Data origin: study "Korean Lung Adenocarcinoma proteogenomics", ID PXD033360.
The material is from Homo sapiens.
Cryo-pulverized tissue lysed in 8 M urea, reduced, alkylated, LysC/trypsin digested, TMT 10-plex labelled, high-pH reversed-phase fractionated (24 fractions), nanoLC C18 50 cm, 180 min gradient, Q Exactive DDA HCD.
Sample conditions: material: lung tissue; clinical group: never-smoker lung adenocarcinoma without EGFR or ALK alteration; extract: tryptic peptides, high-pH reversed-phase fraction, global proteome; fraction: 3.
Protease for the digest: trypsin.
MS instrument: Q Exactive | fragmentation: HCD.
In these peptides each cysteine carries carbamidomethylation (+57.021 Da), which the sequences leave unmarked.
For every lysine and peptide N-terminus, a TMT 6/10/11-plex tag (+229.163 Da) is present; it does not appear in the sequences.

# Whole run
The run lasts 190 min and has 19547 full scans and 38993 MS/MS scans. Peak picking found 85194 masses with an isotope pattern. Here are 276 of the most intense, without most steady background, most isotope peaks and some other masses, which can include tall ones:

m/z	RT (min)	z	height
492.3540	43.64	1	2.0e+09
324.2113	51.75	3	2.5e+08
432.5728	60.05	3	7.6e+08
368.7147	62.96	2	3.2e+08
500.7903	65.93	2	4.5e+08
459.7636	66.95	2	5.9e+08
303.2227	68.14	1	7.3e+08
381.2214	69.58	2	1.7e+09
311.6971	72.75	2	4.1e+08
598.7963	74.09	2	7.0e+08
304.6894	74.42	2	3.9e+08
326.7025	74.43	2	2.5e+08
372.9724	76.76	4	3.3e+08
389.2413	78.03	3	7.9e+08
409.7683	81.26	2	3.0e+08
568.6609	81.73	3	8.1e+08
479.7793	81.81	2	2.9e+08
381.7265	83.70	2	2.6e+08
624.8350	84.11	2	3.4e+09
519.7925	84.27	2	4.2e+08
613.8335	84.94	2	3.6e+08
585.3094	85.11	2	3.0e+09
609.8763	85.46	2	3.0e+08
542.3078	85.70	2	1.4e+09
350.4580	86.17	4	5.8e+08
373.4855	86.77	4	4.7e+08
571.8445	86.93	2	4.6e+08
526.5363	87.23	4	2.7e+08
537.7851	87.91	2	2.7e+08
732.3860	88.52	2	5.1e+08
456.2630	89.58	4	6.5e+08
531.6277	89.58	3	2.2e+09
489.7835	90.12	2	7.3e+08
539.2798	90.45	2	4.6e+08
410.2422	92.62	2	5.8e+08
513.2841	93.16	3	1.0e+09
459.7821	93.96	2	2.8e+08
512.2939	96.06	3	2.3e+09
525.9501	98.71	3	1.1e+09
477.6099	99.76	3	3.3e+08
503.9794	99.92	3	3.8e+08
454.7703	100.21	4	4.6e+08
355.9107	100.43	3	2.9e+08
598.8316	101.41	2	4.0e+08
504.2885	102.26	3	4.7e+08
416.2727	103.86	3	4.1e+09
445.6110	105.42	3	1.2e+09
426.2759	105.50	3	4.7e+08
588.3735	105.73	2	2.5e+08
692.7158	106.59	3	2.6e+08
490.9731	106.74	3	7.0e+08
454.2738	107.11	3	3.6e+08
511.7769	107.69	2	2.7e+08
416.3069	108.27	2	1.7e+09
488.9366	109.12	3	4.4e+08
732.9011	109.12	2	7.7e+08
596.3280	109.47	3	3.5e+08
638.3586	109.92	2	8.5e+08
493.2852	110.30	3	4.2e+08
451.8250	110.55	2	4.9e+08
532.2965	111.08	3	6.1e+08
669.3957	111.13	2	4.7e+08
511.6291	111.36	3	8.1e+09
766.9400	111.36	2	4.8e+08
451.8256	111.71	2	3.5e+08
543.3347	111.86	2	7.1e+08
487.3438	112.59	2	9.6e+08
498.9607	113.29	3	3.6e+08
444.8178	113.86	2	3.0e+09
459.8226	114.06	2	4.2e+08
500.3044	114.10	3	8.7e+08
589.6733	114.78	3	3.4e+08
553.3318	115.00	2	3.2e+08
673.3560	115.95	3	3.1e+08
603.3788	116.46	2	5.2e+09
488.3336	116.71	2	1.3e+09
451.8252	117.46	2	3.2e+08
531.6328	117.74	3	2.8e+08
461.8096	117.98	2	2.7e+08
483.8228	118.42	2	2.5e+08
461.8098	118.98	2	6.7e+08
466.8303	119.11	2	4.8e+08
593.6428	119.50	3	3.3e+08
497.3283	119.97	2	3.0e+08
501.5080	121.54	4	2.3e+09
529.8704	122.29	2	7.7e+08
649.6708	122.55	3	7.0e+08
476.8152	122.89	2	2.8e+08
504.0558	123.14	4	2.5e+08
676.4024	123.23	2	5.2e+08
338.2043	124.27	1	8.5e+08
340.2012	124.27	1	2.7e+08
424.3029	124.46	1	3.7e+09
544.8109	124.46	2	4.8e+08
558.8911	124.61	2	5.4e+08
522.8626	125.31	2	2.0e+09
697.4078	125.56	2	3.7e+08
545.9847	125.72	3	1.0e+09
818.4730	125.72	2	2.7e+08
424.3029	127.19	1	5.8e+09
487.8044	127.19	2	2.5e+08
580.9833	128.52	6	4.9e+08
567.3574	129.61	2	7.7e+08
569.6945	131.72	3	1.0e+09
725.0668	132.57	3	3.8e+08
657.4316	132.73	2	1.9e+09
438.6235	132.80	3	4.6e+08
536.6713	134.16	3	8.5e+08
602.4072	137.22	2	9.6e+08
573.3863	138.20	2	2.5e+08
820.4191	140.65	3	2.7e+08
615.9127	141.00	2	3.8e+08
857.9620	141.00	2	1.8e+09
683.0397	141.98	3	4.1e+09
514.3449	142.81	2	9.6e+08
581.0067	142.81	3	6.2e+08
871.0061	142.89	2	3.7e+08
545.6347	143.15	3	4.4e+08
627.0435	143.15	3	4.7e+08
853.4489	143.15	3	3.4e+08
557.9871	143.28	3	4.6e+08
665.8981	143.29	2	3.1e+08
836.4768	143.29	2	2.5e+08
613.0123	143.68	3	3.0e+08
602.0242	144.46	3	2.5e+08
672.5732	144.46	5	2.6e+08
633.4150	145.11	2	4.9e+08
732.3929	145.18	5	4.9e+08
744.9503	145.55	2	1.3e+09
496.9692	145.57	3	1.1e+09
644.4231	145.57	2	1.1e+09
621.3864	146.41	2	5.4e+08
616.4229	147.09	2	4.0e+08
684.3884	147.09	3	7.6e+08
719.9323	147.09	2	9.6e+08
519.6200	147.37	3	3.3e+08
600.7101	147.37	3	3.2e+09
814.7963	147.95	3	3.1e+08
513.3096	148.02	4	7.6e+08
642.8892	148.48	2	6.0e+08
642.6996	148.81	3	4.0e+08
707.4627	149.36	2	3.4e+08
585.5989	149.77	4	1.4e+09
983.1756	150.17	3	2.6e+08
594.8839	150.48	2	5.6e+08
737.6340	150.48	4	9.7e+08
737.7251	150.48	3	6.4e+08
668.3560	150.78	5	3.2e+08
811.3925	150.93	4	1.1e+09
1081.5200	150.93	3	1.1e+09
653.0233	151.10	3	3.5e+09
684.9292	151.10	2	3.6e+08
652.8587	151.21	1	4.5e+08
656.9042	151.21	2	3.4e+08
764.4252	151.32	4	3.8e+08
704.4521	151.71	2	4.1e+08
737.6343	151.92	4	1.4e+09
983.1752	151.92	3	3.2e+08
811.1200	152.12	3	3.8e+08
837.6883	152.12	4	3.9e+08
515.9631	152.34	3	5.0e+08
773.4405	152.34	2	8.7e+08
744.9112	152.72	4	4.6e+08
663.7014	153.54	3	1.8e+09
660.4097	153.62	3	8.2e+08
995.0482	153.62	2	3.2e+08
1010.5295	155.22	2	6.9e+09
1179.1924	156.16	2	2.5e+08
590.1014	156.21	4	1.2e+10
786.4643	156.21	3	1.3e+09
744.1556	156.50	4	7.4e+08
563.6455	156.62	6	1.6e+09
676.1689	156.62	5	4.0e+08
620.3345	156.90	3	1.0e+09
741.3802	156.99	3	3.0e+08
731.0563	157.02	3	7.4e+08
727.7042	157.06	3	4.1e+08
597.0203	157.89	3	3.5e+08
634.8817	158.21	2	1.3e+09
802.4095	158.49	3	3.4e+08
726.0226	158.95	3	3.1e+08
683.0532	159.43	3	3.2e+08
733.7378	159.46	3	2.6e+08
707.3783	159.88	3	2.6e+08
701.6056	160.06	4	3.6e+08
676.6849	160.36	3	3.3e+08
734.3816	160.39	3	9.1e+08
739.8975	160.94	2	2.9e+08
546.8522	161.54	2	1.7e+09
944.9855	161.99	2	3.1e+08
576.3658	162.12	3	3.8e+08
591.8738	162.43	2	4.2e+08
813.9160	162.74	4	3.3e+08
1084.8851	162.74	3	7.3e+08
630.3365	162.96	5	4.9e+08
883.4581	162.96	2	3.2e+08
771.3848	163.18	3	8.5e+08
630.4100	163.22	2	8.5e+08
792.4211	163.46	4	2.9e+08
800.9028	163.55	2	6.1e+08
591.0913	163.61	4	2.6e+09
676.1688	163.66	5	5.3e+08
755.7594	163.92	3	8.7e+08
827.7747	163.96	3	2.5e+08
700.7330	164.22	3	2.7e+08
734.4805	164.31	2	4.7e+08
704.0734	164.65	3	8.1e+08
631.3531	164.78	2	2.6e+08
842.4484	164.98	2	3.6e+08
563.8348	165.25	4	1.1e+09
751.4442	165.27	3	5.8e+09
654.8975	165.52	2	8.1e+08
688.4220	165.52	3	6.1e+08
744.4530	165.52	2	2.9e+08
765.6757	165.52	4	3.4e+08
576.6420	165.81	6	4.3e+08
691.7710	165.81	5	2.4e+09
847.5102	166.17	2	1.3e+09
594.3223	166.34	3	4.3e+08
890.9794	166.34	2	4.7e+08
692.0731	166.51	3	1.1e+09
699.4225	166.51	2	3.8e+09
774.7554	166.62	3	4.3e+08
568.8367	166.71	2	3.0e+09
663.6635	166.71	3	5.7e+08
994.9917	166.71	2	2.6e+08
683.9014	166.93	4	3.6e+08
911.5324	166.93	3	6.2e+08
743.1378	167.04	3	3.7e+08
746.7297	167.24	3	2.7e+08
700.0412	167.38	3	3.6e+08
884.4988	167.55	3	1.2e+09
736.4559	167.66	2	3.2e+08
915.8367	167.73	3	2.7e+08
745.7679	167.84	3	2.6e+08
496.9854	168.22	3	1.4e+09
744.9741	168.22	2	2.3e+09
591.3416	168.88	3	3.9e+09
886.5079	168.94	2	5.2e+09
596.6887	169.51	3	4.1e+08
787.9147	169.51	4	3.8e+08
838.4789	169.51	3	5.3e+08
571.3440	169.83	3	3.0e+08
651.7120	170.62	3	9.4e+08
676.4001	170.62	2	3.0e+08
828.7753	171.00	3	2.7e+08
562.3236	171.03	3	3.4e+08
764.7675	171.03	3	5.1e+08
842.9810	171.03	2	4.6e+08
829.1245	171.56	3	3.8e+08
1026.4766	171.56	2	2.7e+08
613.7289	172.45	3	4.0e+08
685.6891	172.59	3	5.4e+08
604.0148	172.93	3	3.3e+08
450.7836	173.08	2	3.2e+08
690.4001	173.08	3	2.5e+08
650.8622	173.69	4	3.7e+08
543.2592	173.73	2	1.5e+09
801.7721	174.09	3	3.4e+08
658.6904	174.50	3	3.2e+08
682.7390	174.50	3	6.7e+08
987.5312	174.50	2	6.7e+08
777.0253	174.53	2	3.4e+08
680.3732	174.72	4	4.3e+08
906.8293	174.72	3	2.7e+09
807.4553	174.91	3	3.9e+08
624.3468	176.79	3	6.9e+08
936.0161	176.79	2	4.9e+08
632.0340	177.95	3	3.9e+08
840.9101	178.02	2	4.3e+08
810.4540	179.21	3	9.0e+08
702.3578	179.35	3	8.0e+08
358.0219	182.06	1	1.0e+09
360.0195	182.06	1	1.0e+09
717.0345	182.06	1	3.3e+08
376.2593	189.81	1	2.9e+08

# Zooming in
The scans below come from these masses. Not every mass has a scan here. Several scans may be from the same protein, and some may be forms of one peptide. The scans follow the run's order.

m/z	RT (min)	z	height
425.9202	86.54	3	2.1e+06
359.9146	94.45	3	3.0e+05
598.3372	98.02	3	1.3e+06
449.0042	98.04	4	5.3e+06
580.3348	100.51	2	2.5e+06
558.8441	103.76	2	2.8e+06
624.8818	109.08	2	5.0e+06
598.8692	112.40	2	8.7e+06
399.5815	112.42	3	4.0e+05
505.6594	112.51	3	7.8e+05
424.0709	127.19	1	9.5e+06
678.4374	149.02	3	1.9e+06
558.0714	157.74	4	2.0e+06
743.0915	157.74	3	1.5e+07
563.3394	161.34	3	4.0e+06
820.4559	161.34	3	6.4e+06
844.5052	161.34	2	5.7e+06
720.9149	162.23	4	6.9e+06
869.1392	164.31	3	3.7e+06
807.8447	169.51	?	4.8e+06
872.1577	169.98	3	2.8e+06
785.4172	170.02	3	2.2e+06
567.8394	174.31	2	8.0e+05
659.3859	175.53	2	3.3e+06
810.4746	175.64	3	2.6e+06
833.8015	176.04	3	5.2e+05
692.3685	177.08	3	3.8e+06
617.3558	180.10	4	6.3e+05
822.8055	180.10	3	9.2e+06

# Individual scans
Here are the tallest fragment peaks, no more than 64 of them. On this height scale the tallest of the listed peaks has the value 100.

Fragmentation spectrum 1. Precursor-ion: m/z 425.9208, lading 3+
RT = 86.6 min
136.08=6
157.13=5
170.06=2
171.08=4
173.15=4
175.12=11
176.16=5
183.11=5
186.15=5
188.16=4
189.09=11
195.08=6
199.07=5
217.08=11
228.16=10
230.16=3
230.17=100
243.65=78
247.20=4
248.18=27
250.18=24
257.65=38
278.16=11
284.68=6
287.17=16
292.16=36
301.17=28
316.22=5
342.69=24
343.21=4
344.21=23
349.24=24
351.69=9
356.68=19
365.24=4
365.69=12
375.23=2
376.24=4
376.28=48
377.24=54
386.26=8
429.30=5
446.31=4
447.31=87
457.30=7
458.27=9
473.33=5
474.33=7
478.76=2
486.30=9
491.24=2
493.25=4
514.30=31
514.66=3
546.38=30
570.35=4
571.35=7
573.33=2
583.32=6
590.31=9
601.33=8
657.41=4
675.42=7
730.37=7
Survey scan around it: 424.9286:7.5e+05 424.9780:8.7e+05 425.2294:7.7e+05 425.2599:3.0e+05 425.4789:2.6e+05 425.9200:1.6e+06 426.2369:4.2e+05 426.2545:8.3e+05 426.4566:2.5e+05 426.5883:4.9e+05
Match: FHSEVAK (confident)
From: ADP-ribosylation factor-binding protein GGA2 (GGA2, Q9UJY4)
What each peak is: 230.17 = tag ion, 447.31 = y2, 377.24 = b1, 376.28 = y1, 257.65 = b2++, 292.16 = b3-H2O++, 514.30 = b2, 546.38 = y3, 301.17 = b3++, 349.24 = a1, 356.68 = b4-H2O++, 365.69 = b4++, 189.09 = SE-CO internal, 217.08 = SE internal, 486.30 = a2, 601.33 = b3, 730.37 = b4, 675.42 = y4, 583.32 = b3-H2O, 429.30 = y2-H2O, 199.07 = SE-H2O internal, 657.41 = y4-H2O, 573.33 = a3

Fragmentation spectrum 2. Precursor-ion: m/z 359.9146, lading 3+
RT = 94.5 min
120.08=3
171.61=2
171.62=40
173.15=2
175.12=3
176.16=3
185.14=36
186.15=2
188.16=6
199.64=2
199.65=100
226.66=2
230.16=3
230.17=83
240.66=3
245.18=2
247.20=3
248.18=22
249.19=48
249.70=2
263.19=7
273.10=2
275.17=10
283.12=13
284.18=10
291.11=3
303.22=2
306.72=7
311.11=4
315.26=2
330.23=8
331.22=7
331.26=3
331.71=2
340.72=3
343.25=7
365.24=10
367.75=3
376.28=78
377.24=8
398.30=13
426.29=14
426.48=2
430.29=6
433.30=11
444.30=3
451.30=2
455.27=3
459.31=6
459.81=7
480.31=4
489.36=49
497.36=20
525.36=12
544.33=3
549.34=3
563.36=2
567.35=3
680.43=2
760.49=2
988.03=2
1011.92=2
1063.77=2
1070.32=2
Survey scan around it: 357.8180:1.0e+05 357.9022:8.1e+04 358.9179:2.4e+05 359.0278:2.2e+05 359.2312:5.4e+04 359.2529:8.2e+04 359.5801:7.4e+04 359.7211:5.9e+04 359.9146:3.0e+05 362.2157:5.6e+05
Match: unidentified

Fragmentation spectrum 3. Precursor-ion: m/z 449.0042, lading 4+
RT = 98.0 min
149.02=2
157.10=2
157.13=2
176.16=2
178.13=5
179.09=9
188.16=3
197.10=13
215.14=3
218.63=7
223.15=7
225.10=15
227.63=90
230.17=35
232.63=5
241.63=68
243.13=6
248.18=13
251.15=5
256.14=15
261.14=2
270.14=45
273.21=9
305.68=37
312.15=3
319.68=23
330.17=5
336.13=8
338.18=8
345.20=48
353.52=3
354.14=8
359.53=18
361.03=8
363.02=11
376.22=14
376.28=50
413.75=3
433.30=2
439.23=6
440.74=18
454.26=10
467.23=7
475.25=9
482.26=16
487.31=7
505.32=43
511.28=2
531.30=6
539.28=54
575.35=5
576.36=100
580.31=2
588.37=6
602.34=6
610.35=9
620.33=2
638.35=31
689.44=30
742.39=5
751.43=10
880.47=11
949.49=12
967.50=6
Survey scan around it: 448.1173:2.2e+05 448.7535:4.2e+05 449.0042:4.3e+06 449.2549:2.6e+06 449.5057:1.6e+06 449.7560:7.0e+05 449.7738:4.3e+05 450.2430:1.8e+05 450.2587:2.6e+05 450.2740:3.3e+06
Match: DHGVLESHLAEK (confident)
From: Soluble calcium-activated nucleotidase 1 (CANT1, Q8WVQ1)
What each peak is: 576.36 = y3, 241.63 = b2++, 539.28 = b3, 376.28 = y1, 345.20 = b1, 270.14 = b3++, 505.32 = y2, 230.17 = tag ion, 638.35 = b4, 689.44 = y4, 319.68 = b4++, 440.74 = b6++, 482.26 = b2, 225.10 = SH internal, 376.22 = b5++, 197.10 = SH-CO internal, 949.49 = b7-H2O, 880.47 = b6, 454.26 = a2, 751.43 = b5, 610.35 = a4, 475.25 = b7-H2O++, 336.13 = ESH-H2O internal, 338.18 = SHL internal, 354.14 = ESH internal, 487.31 = y2-H2O, 467.23 = LESH internal, 223.15 = HL-CO internal, 967.50 = b7, 243.13 = LE internal, 330.17 = LES internal, 251.15 = HL internal, 232.63 = b2-H2O++, 215.14 = LE-CO internal, 312.15 = LES-H2O internal, 413.75 = y5++, 620.33 = b4-H2O, 261.14 = b3-H2O++, 157.10 = GV internal, 511.28 = a3

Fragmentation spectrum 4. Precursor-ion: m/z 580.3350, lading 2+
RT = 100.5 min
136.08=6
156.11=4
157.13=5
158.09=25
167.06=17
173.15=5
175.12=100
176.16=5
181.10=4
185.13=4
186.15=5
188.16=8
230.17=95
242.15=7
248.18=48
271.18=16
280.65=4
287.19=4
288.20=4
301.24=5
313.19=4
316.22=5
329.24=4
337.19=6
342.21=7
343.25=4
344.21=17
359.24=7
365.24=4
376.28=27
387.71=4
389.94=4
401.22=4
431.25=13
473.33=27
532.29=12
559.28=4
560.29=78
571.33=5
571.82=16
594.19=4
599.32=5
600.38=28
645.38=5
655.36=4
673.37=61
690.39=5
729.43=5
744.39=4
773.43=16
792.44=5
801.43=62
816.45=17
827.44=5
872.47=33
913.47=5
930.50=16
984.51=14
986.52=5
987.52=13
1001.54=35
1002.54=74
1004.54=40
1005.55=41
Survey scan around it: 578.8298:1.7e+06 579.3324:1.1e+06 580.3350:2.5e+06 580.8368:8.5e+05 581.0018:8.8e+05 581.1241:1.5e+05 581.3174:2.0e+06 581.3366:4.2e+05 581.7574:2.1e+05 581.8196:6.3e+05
Match: NSELQALR (confident)
From: Isoform 13 of Myomegalin (PDE4DIP, Q5VU43-13) (or a close relative)
What each peak is: 175.12 = y1, 230.17 = tag ion, 560.29 = b3, 801.43 = b5, 673.37 = b4, 872.47 = b6, 600.38 = y5, 158.09 = y1-NH3, 344.21 = b1, 816.45 = y7, 773.43 = a5, 271.18 = y2-NH3, 571.82 = p-NH3++, 431.25 = b2, 532.29 = a3, 359.24 = y3, 342.21 = y3-NH3, 242.15 = LQ internal, 157.13 = AL-CO internal, 316.22 = a1, 645.38 = a4, 571.33 = p-H2O++, 729.43 = y6, 185.13 = AL internal, 313.19 = LQA internal, 655.36 = b4-H2O, 288.20 = y2

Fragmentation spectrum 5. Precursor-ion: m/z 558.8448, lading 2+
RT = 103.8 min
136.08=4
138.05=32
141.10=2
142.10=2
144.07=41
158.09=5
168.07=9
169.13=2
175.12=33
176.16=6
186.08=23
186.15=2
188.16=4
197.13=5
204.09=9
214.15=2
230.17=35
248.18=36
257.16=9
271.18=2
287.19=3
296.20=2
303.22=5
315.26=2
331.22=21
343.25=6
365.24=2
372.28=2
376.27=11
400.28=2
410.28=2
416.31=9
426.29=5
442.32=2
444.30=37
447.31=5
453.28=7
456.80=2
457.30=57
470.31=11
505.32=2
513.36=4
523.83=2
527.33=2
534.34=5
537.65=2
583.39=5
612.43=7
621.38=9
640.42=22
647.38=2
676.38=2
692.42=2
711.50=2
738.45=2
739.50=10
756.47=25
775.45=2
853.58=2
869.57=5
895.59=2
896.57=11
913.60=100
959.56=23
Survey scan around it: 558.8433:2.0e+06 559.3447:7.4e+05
Match: unidentified

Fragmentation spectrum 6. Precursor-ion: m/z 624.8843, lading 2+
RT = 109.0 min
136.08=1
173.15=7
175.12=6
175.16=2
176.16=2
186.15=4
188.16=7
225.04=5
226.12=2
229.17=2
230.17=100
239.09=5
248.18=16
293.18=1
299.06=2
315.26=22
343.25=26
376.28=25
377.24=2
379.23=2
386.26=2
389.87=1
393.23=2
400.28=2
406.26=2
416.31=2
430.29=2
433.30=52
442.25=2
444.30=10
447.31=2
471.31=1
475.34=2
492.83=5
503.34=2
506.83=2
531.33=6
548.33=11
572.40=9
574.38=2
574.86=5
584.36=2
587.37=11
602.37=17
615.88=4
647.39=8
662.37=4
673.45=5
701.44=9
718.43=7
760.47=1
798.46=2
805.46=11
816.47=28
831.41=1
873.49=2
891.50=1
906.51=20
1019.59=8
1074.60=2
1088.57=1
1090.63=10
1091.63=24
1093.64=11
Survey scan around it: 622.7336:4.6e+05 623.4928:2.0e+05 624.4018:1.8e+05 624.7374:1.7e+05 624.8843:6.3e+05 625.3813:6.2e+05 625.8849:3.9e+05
Match: ITSAVDGK (confident)
From: Erbin (ERBIN, Q96RT1)
What each peak is: 230.17 = tag ion, 433.30 = y2, 816.47 = b6, 343.25 = b1, 376.28 = y1, 315.26 = a1, 906.51 = y7, 602.37 = b4, 805.46 = y6, 548.33 = y3, 444.30 = b2, 701.44 = b5, 647.39 = y4, 718.43 = y5, 531.33 = b3, 673.45 = a5, 615.88 = p-H2O++, 584.36 = b4-H2O, 574.38 = a4, 873.49 = b7, 798.46 = b6-H2O, 503.34 = a3, 416.31 = a2

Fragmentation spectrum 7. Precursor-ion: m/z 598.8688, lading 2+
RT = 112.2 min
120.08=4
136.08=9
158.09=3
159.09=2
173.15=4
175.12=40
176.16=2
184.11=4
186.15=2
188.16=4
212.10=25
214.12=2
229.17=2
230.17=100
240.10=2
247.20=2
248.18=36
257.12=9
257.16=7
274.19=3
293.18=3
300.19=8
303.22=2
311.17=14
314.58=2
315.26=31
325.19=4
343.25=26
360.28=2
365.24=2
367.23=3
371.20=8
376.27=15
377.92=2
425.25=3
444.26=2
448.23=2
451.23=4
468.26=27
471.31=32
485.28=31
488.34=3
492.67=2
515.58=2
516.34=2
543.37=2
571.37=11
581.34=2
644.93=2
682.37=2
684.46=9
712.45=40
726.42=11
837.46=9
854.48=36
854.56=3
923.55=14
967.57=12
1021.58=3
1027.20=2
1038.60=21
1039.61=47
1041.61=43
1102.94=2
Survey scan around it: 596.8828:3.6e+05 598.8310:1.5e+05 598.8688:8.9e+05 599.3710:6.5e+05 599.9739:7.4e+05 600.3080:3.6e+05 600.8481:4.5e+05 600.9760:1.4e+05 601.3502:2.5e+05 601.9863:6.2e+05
Match: IQQIPNVR (confident)
From: Plexin domain-containing protein 2 (PLXDC2, Q6UX71)
What each peak is: 230.17 = tag ion, 175.12 = y1, 712.45 = b4, 854.48 = y7, 471.31 = b2, 485.28 = y4, 315.26 = a1, 468.26 = y4-NH3, 343.25 = b1, 212.10 = PN internal, 923.55 = b6, 311.17 = PNV internal, 726.42 = y6, 571.37 = a3, 257.12 = QQ internal, 684.46 = a4, 837.46 = y7-NH3, 371.20 = y3-NH3, 257.16 = y2-NH3, 325.19 = IPN internal, 184.11 = PN-CO internal, 158.09 = y1-NH3, 274.19 = y2, 581.34 = y5-NH3, 214.12 = NV internal

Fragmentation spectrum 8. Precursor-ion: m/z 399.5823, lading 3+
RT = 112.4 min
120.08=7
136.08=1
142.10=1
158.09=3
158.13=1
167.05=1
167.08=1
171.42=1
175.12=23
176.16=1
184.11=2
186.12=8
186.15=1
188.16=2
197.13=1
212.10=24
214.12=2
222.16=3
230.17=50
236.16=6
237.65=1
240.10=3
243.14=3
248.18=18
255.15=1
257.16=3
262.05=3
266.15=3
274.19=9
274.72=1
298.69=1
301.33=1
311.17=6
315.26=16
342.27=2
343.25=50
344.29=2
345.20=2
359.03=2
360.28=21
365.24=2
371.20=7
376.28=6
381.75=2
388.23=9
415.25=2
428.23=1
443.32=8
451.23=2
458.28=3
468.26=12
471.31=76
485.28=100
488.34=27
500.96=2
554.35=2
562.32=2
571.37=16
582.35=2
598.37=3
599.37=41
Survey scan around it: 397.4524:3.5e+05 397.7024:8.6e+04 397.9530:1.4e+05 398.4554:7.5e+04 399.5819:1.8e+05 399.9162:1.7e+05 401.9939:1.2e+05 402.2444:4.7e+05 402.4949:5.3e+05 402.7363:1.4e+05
Same neutral mass as scan 7, at another charge and at about the same time. The peaks in common include scan 7's b1, b2, y1, y2 and y4.
Match: IQQIPNVR (confident)
From: Plexin domain-containing protein 2 (PLXDC2, Q6UX71)
What each peak is: 485.28 = y4, 471.31 = b2, 230.17 = tag ion, 343.25 = b1, 599.37 = b3, 212.10 = PN internal, 175.12 = y1, 571.37 = a3, 315.26 = a1, 468.26 = y4-NH3, 388.23 = y3, 274.19 = y2, 443.32 = a2, 186.12 = NV-CO internal, 371.20 = y3-NH3, 311.17 = PNV internal, 158.09 = y1-NH3, 257.16 = y2-NH3, 598.37 = y5, 243.14 = y4++, 582.35 = b3-NH3, 184.11 = PN-CO internal, 214.12 = NV internal

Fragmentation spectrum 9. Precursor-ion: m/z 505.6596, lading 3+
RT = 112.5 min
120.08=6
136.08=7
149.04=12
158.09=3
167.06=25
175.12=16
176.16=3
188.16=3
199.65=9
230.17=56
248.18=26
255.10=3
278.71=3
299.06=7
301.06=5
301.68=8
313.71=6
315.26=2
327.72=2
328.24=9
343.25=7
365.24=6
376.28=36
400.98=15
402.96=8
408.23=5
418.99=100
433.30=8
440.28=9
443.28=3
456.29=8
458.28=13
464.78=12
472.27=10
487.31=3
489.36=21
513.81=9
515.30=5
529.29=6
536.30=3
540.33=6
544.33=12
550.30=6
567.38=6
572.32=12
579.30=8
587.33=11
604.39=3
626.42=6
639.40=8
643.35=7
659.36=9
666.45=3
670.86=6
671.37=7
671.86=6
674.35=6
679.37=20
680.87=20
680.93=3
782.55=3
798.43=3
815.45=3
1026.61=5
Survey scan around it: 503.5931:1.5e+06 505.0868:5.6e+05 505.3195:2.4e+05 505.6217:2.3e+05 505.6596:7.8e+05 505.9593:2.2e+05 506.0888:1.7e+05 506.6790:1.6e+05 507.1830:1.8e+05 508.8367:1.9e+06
Match: RVVVVEDIK (fairly confident)
From: Transcription elongation factor A N-terminal and central domain-containing protein 2 (TCEANC2, Q96MN5)
What each peak is: 230.17 = tag ion, 376.28 = y1, 489.36 = y2, 513.81 = b7++, 456.29 = b6++, 567.38 = b3-NH3, 1026.61 = b7, 604.39 = y3, 666.45 = b4-NH3, 782.55 = b5

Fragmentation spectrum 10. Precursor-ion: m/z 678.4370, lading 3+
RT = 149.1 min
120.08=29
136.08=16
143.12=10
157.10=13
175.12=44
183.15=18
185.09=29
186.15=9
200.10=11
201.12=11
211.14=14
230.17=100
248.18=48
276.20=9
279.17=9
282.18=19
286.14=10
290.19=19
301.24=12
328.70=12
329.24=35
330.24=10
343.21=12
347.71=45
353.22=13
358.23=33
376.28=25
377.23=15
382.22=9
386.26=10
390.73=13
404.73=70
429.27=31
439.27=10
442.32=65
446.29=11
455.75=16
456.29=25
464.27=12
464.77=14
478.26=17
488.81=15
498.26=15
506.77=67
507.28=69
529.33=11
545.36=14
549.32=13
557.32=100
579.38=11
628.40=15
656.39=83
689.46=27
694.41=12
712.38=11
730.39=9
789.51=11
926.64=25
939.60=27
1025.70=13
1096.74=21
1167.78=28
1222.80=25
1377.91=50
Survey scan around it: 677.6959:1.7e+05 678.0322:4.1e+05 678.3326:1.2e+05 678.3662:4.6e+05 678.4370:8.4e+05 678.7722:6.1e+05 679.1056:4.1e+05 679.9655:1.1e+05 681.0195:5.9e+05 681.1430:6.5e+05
Match: QAQVPLAAVIKPLAR (confident)
From: Protein transport protein Sec24C (SEC24C, P53992)
What each peak is: 230.17 = tag ion, 557.32 = b3, 656.39 = b4, 1377.91 = y11, 175.12 = y1, 358.23 = b1, 429.27 = b2, 1167.78 = y9, 689.46 = y11++, 456.29 = y4, 926.64 = y6, 1096.74 = y8, 282.18 = PLA internal, 628.40 = a4, 353.22 = PLAA internal, 1025.70 = y7, 529.33 = a3, 789.51 = b11++, 439.27 = y4-NH3, 330.24 = a1

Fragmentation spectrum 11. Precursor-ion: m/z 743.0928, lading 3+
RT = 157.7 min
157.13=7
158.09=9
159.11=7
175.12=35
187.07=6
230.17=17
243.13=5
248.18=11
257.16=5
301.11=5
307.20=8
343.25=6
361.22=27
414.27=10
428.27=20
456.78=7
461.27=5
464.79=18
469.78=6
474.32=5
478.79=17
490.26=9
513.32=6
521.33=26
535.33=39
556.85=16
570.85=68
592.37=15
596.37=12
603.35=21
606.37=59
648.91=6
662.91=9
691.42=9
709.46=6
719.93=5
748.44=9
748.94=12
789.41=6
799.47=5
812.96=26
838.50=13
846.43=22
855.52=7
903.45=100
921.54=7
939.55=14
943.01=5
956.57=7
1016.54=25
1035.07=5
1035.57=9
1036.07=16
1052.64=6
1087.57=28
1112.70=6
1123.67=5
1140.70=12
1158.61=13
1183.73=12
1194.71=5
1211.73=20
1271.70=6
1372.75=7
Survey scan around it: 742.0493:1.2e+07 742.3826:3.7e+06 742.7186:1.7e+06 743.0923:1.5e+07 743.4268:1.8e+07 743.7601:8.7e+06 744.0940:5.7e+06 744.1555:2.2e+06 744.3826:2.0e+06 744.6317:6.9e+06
Match: LNRLETLAAIGGGELESVR (confident)
From: Isoform 13 of Myomegalin (PDE4DIP, Q5VU43-13)
What each peak is: 903.45 = y9, 570.85 = b8++, 606.37 = b9++, 535.33 = b7++, 175.12 = y1, 1087.57 = y11, 361.22 = y3, 812.96 = b14++, 1016.54 = y10, 846.43 = y8, 603.35 = y5, 428.27 = b5++, 1211.73 = b9, 478.79 = b6++, 230.17 = tag ion, 939.55 = b6-NH3, 838.50 = b5-NH3, 1158.61 = y12, 1183.73 = a9, 596.37 = b3-NH3, 748.94 = b13++ iso1, 1140.70 = b8, 662.91 = b10++, 748.44 = b13++, 691.42 = b11++, 158.09 = y1-NH3, 490.26 = y4, 307.20 = b3++, 1372.75 = y14, 855.52 = b5, 956.57 = b6, 469.78 = b6-H2O++, 789.41 = y7, 187.07 = GE internal, 343.25 = b1, 1271.70 = y13, 709.46 = b4-NH3, 1052.64 = b7-NH3, 1112.70 = a8, 1194.71 = b9-NH3, 1123.67 = b8-NH3, 719.93 = b12++, 257.16 = y2-NH3, 243.13 = LE internal, 943.01 = y18++, 301.11 = GGGE internal

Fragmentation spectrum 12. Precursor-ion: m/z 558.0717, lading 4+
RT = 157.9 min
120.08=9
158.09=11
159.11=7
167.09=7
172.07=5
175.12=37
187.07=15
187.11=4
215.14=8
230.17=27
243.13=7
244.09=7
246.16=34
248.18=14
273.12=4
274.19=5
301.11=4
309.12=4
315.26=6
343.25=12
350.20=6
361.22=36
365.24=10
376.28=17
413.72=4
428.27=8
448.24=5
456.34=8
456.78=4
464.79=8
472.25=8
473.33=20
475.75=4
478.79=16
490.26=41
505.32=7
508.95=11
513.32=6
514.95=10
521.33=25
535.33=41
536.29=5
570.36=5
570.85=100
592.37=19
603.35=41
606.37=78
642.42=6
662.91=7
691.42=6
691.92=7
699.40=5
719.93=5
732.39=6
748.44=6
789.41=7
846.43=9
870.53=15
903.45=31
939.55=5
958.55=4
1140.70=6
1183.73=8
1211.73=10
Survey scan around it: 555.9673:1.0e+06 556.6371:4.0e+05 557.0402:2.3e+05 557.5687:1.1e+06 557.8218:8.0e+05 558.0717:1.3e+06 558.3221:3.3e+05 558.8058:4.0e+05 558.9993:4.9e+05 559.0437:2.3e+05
Match: LNRLETLAAIGGGELESVR at M+2 (confident)
From: Isoform 13 of Myomegalin (PDE4DIP, Q5VU43-13)
What each peak is: 570.85 = b8++, 606.37 = b9++, 535.33 = b7++, 603.35 = y5, 490.26 = y4, 175.12 = y1, 361.22 = y3, 903.45 = y9, 230.17 = tag ion, 478.79 = b6++, 187.07 = GE internal, 343.25 = b1, 158.09 = y1-NH3, 1211.73 = b9, 846.43 = y8, 1183.73 = a9, 215.14 = TL internal, 428.27 = b5++, 472.25 = y4-H2O, 244.09 = GGE internal, 159.11 = SV-CO internal, 243.13 = LE internal, 691.92 = b11++ iso1, 789.41 = y7, 662.91 = b10++, 691.42 = b11++, 748.44 = b13++, 315.26 = a1, 1140.70 = b8, 732.39 = y6, 719.93 = b12++, 274.19 = y2, 172.07 = GGG internal, 939.55 = b6-NH3, 187.11 = SV internal, 301.11 = GGGE internal

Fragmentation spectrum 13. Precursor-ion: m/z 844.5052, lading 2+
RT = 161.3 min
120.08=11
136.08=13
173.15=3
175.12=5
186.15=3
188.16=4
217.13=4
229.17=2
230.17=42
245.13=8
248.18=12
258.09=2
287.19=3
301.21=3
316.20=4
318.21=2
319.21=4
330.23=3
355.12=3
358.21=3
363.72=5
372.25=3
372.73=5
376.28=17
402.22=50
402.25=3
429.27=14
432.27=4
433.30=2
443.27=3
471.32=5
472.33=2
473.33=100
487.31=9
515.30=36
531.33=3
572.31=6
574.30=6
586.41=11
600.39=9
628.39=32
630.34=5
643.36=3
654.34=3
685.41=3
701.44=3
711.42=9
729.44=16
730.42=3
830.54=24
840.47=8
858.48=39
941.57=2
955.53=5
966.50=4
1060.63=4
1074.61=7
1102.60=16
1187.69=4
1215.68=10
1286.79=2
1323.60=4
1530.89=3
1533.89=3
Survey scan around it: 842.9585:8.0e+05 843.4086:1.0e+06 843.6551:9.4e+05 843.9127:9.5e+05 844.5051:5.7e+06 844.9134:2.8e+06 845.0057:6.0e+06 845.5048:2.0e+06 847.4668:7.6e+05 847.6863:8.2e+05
Match: GDLITEPFLPK (confident)
From: UDP-galactose translocator (SLC35A2, P78381)
What each peak is: 473.33 = y2, 402.22 = b2, 230.17 = tag ion, 858.48 = b6, 515.30 = b3, 628.39 = b4, 830.54 = y5, 376.28 = y1, 729.44 = b5, 1102.60 = b8, 120.08 = immonium F, 586.41 = y3, 1215.68 = b9, 600.39 = a4, 711.42 = b5-H2O, 487.31 = a3, 840.47 = b6-H2O, 245.13 = PF internal, 1074.61 = a8, 955.53 = b7, 1060.63 = y7, 217.13 = PF-CO internal, 1187.69 = a9, 287.19 = b1, 701.44 = a5, 358.21 = PFL internal, 941.57 = y6-H2O, 1286.79 = y9

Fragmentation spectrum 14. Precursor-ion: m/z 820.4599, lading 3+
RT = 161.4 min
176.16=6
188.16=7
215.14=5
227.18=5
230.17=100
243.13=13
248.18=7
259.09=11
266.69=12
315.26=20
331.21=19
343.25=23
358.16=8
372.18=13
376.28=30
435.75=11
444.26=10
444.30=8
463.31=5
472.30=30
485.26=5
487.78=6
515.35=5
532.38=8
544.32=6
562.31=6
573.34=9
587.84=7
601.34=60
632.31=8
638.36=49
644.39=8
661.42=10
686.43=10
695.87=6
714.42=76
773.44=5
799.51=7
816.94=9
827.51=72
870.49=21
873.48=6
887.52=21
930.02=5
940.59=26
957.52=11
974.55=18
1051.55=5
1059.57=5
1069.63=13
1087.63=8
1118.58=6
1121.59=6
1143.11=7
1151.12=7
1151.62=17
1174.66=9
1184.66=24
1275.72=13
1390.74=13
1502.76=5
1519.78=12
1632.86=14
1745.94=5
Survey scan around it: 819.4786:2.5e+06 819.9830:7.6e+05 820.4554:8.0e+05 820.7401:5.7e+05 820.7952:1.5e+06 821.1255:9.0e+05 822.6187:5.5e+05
Match: LEELILEDTSLSPEERK (confident)
From: N-alpha-acetyltransferase 25, NatB auxiliary subunit (NAA25, Q14CX7)
What each peak is: 230.17 = tag ion, 714.42 = b4, 827.51 = b5, 601.34 = b3, 638.36 = y9++, 472.30 = b2, 376.28 = y1, 940.59 = b6, 1184.66 = b8, 343.25 = b1, 870.49 = y5-NH3, 887.52 = y5, 315.26 = a1, 331.21 = y3++, 974.55 = y6, 1632.86 = y12, 1069.63 = b7, 372.18 = EEL internal, 1275.72 = y9, 243.13 = EL internal, 1390.74 = y10, 1519.78 = y11, 266.69 = y2++, 957.52 = y6-NH3, 259.09 = EE internal, 435.75 = y5-NH3++, 686.43 = a4, 661.42 = y3, 444.26 = y5++, 1174.66 = y8, 573.34 = a3, 816.94 = y12++, 644.39 = y3-NH3, 444.30 = a2, 1087.63 = y7, 532.38 = y2, 358.16 = LED internal, 587.84 = y8++, 799.51 = a5, 487.78 = y6++, 873.48 = y13++, 695.87 = y10++, 544.32 = y7++, 930.02 = y14++, 485.26 = EELI internal, 773.44 = y4-NH3, 215.14 = EL-CO internal, 227.18 = LI internal, 1745.94 = y13, 1502.76 = y11-NH3, 515.35 = y2-NH3

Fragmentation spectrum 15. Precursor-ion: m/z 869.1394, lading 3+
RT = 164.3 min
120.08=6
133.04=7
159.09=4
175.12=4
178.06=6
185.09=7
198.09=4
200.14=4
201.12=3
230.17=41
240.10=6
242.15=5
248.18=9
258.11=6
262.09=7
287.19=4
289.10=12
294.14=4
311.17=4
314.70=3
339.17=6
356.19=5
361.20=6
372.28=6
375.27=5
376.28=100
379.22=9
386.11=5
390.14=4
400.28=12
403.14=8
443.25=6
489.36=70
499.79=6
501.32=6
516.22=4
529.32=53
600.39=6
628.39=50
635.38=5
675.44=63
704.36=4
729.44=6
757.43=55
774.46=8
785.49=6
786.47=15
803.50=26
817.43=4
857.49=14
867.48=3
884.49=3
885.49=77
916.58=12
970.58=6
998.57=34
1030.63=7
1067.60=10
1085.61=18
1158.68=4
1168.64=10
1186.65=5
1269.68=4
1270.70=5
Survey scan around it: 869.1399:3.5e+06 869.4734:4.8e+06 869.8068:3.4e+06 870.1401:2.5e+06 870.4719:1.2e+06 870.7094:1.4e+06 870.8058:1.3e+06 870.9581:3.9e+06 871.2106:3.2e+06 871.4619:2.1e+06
Match: GLEVEQLSTTCQNLQWLK (confident)
From: Isoform 13 of Myomegalin (PDE4DIP, Q5VU43-13) (or a close relative)
What each peak is: 376.28 = y1, 885.49 = b6, 489.36 = y2, 675.44 = y3, 757.43 = b5, 529.32 = b3, 628.39 = b4, 230.17 = tag ion, 998.57 = b7, 803.50 = y4, 1085.61 = b8, 786.47 = y4-NH3, 857.49 = a6, 289.10 = CQ internal, 916.58 = y5, 400.28 = b2, 1067.60 = b8-H2O, 1168.64 = b9-H2O, 403.14 = CQN internal, 1030.63 = y6, 262.09 = TC internal, 133.04 = immonium C(cam), 729.44 = a5, 258.11 = EQ internal, 600.39 = a4, 240.10 = EQ-H2O internal, 501.32 = a3, 970.58 = a7, 372.28 = a2, 785.49 = y4-H2O, 356.19 = QNL internal, 1186.65 = b9, 242.15 = QL internal, 516.22 = CQNL internal, 1269.68 = b10-H2O, 287.19 = b1, 159.09 = immonium W, 1158.68 = y7, 390.14 = TCQ internal, 201.12 = LS internal, 867.48 = b6-H2O

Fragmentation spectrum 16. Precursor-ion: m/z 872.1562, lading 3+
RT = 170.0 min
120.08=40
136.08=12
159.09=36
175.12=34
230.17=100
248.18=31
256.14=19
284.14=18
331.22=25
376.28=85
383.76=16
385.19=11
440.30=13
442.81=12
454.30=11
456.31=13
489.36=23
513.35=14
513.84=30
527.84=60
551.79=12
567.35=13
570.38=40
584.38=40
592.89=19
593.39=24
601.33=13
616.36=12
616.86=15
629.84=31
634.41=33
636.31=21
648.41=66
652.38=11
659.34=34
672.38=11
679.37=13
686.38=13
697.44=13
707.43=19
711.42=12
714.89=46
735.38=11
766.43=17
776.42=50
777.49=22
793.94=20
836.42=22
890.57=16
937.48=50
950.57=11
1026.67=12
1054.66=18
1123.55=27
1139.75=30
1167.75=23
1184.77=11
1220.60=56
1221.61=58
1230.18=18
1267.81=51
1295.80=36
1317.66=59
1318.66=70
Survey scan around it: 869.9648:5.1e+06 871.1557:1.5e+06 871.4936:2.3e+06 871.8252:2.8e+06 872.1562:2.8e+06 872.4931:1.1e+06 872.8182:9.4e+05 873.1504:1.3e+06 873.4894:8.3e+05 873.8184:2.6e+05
Match: TPRPIIFLQPPWTTVFQGER at M+2 (confident)
From: Fc receptor-like protein 5 (FCRL5, Q96RD9)
What each peak is: 230.17 = tag ion, 1318.66 = y11 iso1, 648.41 = b9++, 527.84 = b7++, 1317.66 = y11, 1221.61 = y10 iso1, 1220.60 = y10, 1267.81 = a9, 937.48 = y8, 584.38 = b3, 120.08 = immonium F, 159.09 = immonium W, 1295.80 = b9, 175.12 = y1, 659.34 = y11++, 1139.75 = a8, 1123.55 = y9, 331.22 = b1, 1167.75 = b8, 777.49 = b5-NH3, 836.42 = y7, 636.31 = y5, 1054.66 = b7, 890.57 = b6-NH3, 567.35 = b3-NH3, 1026.67 = a7, 735.38 = y6, 454.30 = b6++, 385.19 = PWT internal

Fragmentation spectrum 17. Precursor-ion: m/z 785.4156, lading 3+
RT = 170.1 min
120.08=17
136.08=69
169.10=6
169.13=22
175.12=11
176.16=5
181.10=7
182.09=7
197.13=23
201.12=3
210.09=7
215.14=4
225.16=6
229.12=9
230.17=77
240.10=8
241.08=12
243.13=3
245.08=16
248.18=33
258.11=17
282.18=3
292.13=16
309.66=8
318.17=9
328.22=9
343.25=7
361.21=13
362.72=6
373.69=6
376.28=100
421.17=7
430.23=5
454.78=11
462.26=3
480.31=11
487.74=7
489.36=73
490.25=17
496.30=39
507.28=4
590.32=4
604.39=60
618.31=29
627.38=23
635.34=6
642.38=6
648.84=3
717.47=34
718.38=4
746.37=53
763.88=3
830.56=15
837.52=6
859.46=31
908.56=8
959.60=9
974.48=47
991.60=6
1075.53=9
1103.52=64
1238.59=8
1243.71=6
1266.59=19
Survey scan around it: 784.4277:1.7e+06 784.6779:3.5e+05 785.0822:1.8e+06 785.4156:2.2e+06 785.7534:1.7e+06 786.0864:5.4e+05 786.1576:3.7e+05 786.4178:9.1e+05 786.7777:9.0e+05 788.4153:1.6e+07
Match: unknown

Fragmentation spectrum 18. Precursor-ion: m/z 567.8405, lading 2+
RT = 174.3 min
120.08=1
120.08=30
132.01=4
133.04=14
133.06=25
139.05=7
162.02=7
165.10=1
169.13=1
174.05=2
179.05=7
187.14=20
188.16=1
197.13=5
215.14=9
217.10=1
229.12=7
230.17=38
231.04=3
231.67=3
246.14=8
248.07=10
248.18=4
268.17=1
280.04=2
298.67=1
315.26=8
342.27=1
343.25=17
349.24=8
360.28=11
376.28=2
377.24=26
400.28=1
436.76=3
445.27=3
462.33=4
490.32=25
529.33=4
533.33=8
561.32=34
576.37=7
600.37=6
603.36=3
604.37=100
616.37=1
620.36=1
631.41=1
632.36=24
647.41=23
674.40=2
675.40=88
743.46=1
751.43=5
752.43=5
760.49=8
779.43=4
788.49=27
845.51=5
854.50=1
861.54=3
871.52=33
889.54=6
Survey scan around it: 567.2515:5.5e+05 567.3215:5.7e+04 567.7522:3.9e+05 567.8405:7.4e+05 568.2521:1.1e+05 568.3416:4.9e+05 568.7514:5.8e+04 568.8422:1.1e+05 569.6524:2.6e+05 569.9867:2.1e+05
Match: FLNALTLN (confident)
From: 3-hydroxyisobutyryl-CoA hydrolase, mitochondrial (HIBCH, Q6NVY1)
What each peak is: 604.37 = b3, 675.40 = b4, 230.17 = tag ion, 871.52 = b6-H2O, 120.08 = immonium F, 788.49 = b5, 377.24 = b1, 133.06 = y1, 490.32 = b2, 647.41 = a4, 187.14 = LT-CO internal, 215.14 = LT internal, 349.24 = a1, 760.49 = a5, 246.14 = y2, 576.37 = a3, 229.12 = y2-NH3, 889.54 = b6, 197.13 = LT-H2O internal, 462.33 = a2, 861.54 = a6

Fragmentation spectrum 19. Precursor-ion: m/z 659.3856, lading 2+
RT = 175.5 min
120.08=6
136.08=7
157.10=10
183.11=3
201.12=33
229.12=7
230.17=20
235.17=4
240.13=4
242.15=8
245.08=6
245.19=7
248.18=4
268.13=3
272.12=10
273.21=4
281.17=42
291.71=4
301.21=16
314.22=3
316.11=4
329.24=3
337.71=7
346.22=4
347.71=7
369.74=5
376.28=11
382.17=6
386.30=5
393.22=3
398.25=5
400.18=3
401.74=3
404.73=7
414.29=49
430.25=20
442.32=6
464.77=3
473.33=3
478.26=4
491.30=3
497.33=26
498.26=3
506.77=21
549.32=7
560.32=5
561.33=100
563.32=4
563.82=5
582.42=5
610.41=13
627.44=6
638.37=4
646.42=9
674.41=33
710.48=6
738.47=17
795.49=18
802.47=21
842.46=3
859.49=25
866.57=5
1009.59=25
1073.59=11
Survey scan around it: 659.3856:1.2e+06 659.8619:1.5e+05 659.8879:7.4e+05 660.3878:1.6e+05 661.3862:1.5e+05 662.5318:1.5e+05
Match: ALM[+15.9949]LQGVDLL (confident)
From: 60 kDa heat shock protein, mitochondrial (HSPD1, P10809)
What each peak is: 561.33 = b3, 414.29 = b2, 674.41 = b4, 497.33 = b3-CH4SO, 1009.59 = b8-CH4SO, 859.49 = b6, 802.47 = b5, 230.17 = tag ion, 795.49 = b6-CH4SO, 738.47 = b5-CH4SO, 301.21 = b1, 610.41 = b4-CH4SO, 1073.59 = b8, 272.12 = GVD internal, 646.42 = a4, 245.19 = y2, 386.30 = a2, 273.21 = a1, 842.46 = b6-NH3, 400.18 = QGVD internal

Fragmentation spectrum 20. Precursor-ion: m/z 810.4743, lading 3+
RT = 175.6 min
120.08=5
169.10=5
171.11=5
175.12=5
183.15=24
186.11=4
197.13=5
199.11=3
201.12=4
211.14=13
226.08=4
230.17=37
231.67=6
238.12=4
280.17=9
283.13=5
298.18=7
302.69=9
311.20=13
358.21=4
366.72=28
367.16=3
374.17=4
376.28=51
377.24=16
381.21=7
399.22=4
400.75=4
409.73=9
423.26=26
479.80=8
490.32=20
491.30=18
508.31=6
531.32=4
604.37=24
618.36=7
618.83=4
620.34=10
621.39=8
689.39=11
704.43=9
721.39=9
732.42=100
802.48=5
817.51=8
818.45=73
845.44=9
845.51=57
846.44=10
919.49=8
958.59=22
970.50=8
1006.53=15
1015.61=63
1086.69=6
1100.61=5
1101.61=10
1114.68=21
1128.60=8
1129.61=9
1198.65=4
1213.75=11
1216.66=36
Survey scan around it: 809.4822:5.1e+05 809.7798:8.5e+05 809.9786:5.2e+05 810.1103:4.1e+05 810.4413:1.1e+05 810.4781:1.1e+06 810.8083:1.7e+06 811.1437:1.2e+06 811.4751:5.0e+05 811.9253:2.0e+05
Match: FINQLLGVVPLSTPTEDK (confident)
From: N-alpha-acetyltransferase 25, NatB auxiliary subunit (NAA25, Q14CX7)
What each peak is: 732.42 = b4, 818.45 = y5, 1015.61 = b7, 845.51 = b5, 376.28 = y1, 230.17 = tag ion, 1216.66 = y9, 604.37 = b3, 183.15 = PL-CO internal, 958.59 = b6, 1114.68 = b8, 490.32 = b2, 491.30 = y2, 377.24 = b1, 1006.53 = y7, 211.14 = PL internal, 1213.75 = b9, 620.34 = y3, 704.43 = a4, 280.17 = PLS-H2O internal, 721.39 = y4, 409.73 = y5++, 919.49 = y6, 817.51 = a5, 298.18 = PLS internal, 1086.69 = a8, 120.08 = immonium F, 171.11 = LG internal, 197.13 = VP internal, 399.22 = PLST internal, 1198.65 = y9-H2O, 201.12 = LS internal, 199.11 = TP internal

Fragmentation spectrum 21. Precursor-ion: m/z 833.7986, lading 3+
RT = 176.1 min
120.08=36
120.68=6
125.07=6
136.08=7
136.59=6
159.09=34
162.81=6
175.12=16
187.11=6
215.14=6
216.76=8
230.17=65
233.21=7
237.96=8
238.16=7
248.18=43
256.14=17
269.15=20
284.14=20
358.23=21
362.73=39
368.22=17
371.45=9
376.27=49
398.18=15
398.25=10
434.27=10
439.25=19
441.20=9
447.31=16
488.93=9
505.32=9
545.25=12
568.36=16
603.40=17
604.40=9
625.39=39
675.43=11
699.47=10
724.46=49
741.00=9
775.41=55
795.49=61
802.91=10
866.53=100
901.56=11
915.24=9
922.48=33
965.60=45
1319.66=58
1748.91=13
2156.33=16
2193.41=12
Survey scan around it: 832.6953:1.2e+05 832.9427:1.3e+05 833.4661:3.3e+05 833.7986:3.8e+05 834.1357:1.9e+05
Match: QPIGVAAVITPWNFPSAMITR at M+1 (confident)
From: Succinate-semialdehyde dehydrogenase, mitochondrial (ALDH5A1, P51649)
What each peak is: 866.53 = b7, 230.17 = tag ion, 795.49 = b6, 1319.66 = y11, 775.41 = y7, 724.46 = b5, 965.60 = b8, 625.39 = b4, 120.08 = immonium F, 159.09 = immonium W, 922.48 = y8, 358.23 = b1, 284.14 = PW internal, 256.14 = PW-CO internal, 175.12 = y1, 568.36 = b3, 398.18 = PWN internal, 545.25 = PWNF internal, 215.14 = IT internal

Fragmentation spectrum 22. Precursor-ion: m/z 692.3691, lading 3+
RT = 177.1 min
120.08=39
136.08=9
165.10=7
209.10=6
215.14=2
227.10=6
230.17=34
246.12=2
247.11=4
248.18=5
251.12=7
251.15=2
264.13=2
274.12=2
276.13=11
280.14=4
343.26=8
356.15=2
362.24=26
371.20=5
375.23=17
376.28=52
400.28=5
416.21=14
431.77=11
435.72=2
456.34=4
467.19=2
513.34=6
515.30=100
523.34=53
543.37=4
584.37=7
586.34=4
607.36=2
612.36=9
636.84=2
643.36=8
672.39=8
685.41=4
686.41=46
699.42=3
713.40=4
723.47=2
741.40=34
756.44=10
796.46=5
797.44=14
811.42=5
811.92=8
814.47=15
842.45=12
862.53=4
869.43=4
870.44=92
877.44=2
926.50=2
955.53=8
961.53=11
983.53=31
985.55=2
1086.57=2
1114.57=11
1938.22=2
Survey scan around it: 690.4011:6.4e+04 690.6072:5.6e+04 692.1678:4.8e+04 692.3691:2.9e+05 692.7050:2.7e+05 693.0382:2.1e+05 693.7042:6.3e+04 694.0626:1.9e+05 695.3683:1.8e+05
Match: LGDPEELMFQYFK (confident)
From: N-alpha-acetyltransferase 25, NatB auxiliary subunit (NAA25, Q14CX7)
What each peak is: 515.30 = b3, 870.44 = b6, 523.34 = y2, 376.28 = y1, 686.41 = y3, 120.08 = immonium F, 230.17 = tag ion, 741.40 = b5, 983.53 = b7, 814.47 = y4, 797.44 = y4-NH3, 842.45 = a6, 276.13 = FQ internal, 1114.57 = b8, 961.53 = y5, 612.36 = b4, 136.08 = immonium Y, 343.26 = b1, 955.53 = a7, 227.10 = PE internal, 400.28 = b2, 796.46 = y4-H2O, 713.40 = a5, 356.15 = PEE internal, 1086.57 = a8

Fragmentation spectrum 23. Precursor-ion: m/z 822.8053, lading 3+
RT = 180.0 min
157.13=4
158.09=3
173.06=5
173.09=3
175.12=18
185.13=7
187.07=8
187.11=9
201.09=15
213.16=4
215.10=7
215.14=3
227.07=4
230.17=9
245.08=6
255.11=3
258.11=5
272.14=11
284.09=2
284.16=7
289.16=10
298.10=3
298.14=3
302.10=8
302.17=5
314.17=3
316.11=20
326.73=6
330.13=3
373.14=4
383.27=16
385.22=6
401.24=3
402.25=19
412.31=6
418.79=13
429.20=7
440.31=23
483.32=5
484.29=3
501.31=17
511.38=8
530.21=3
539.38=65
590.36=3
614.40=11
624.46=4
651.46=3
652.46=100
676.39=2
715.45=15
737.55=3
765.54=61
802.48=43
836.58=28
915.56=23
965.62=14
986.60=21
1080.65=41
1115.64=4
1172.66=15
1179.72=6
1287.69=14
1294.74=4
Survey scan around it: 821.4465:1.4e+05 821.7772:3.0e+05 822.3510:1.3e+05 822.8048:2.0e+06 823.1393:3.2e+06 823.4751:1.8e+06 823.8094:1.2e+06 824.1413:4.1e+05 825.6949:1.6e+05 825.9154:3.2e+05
Match: PLVIIAEDVDGEALSTLVLNR (confident)
From: 60 kDa heat shock protein, mitochondrial (HSPD1, P10809)
What each peak is: 652.46 = b4, 539.38 = b3, 765.54 = b5, 802.48 = y7, 1080.65 = b8, 836.58 = b6, 915.56 = y8, 440.31 = b2, 986.60 = y9, 316.11 = AED internal, 402.25 = y3, 175.12 = y1, 501.31 = y4, 201.09 = AE internal, 1172.66 = y11, 715.45 = y6, 1287.69 = y12, 965.62 = b7, 614.40 = y5, 272.14 = y2-NH3, 289.16 = y2, 230.17 = tag ion, 187.11 = DV-CO internal, 302.10 = DGE internal, 511.38 = a3, 187.07 = GE internal, 284.16 = LST-H2O internal, 215.10 = DV internal, 429.20 = IAED internal, 185.13 = IA internal, 1179.72 = b9, 412.31 = a2, 245.08 = ED internal, 385.22 = y3-NH3, 258.11 = GEA internal, 302.17 = LST internal, 173.06 = DG internal, 624.46 = a4, 1294.74 = b10, 227.07 = ED-H2O internal, 1115.64 = y10, 373.14 = DGEA internal, 213.16 = LV internal, 157.13 = IA-CO internal, 314.17 = IAE internal, 330.13 = DVD internal, 215.14 = TL internal, 401.24 = STLV internal, 173.09 = AE-CO internal, 158.09 = y1-NH3, 484.29 = y4-NH3, 737.55 = a5, 298.10 = AED-H2O internal, 284.09 = DGE-H2O internal

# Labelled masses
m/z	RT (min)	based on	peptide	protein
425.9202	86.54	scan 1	FHSEVAK	GGA2
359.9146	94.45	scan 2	unassigned	-
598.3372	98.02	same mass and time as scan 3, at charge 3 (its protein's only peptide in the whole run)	DHGVLESHLAEK	CANT1 (rests on one peptide)
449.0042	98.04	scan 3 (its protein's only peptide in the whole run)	DHGVLESHLAEK	CANT1 (rests on one peptide)
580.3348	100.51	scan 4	NSELQALR	PDE4DIP (or a close relative)
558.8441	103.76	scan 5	unassigned	-
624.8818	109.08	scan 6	ITSAVDGK	ERBIN
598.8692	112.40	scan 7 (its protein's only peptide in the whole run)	IQQIPNVR	PLXDC2 (rests on one peptide)
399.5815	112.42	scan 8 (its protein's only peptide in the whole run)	IQQIPNVR	PLXDC2 (rests on one peptide)
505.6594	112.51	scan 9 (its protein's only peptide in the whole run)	RVVVVEDIK	TCEANC2 (rests on one peptide)
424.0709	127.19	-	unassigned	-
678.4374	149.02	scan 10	QAQVPLAAVIKPLAR	SEC24C
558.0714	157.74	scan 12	LNRLETLAAIGGGELESVR at M+2	PDE4DIP
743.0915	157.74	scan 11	LNRLETLAAIGGGELESVR	PDE4DIP
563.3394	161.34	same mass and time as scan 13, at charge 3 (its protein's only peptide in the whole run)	GDLITEPFLPK	SLC35A2 (rests on one peptide)
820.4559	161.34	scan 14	LEELILEDTSLSPEERK	NAA25
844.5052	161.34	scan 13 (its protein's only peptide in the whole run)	GDLITEPFLPK	SLC35A2 (rests on one peptide)
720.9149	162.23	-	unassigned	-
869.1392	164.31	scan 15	GLEVEQLSTTCQNLQWLK	PDE4DIP (or a close relative)
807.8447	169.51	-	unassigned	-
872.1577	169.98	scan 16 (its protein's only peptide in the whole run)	TPRPIIFLQPPWTTVFQGER at M+2	FCRL5 (rests on one peptide)
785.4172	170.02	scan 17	unassigned	-
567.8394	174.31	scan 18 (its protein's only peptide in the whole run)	FLNALTLN	HIBCH (rests on one peptide)
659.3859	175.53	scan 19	ALM[+15.9949]LQGVDLL	HSPD1
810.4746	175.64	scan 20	FINQLLGVVPLSTPTEDK	NAA25
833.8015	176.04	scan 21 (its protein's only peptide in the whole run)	QPIGVAAVITPWNFPSAMITR at M+1	ALDH5A1 (rests on one peptide)
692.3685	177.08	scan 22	LGDPEELMFQYFK	NAA25
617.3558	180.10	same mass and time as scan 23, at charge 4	PLVIIAEDVDGEALSTLVLNR	HSPD1
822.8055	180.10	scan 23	PLVIIAEDVDGEALSTLVLNR	HSPD1

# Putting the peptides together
- Scans 4, 11, 12 and 15: 3 peptides of Isoform 13 of Myomegalin (PDE4DIP, Q5VU43-13). These scans cover residues 708-725, 837-844 and 1091-1109 of its 1116 residues. 2 of the peptides could also come from a close relative.
- Scans 14, 20 and 22: 3 peptides of N-alpha-acetyltransferase 25, NatB auxiliary subunit (NAA25, Q14CX7). These scans cover residues 345-357, 384-401 and 920-936 of its 972 residues.
- Scans 19 and 23: 2 peptides of 60 kDa heat shock protein, mitochondrial (HSPD1, P10809). These scans cover residues 38-47 and 270-290 of its 573 residues.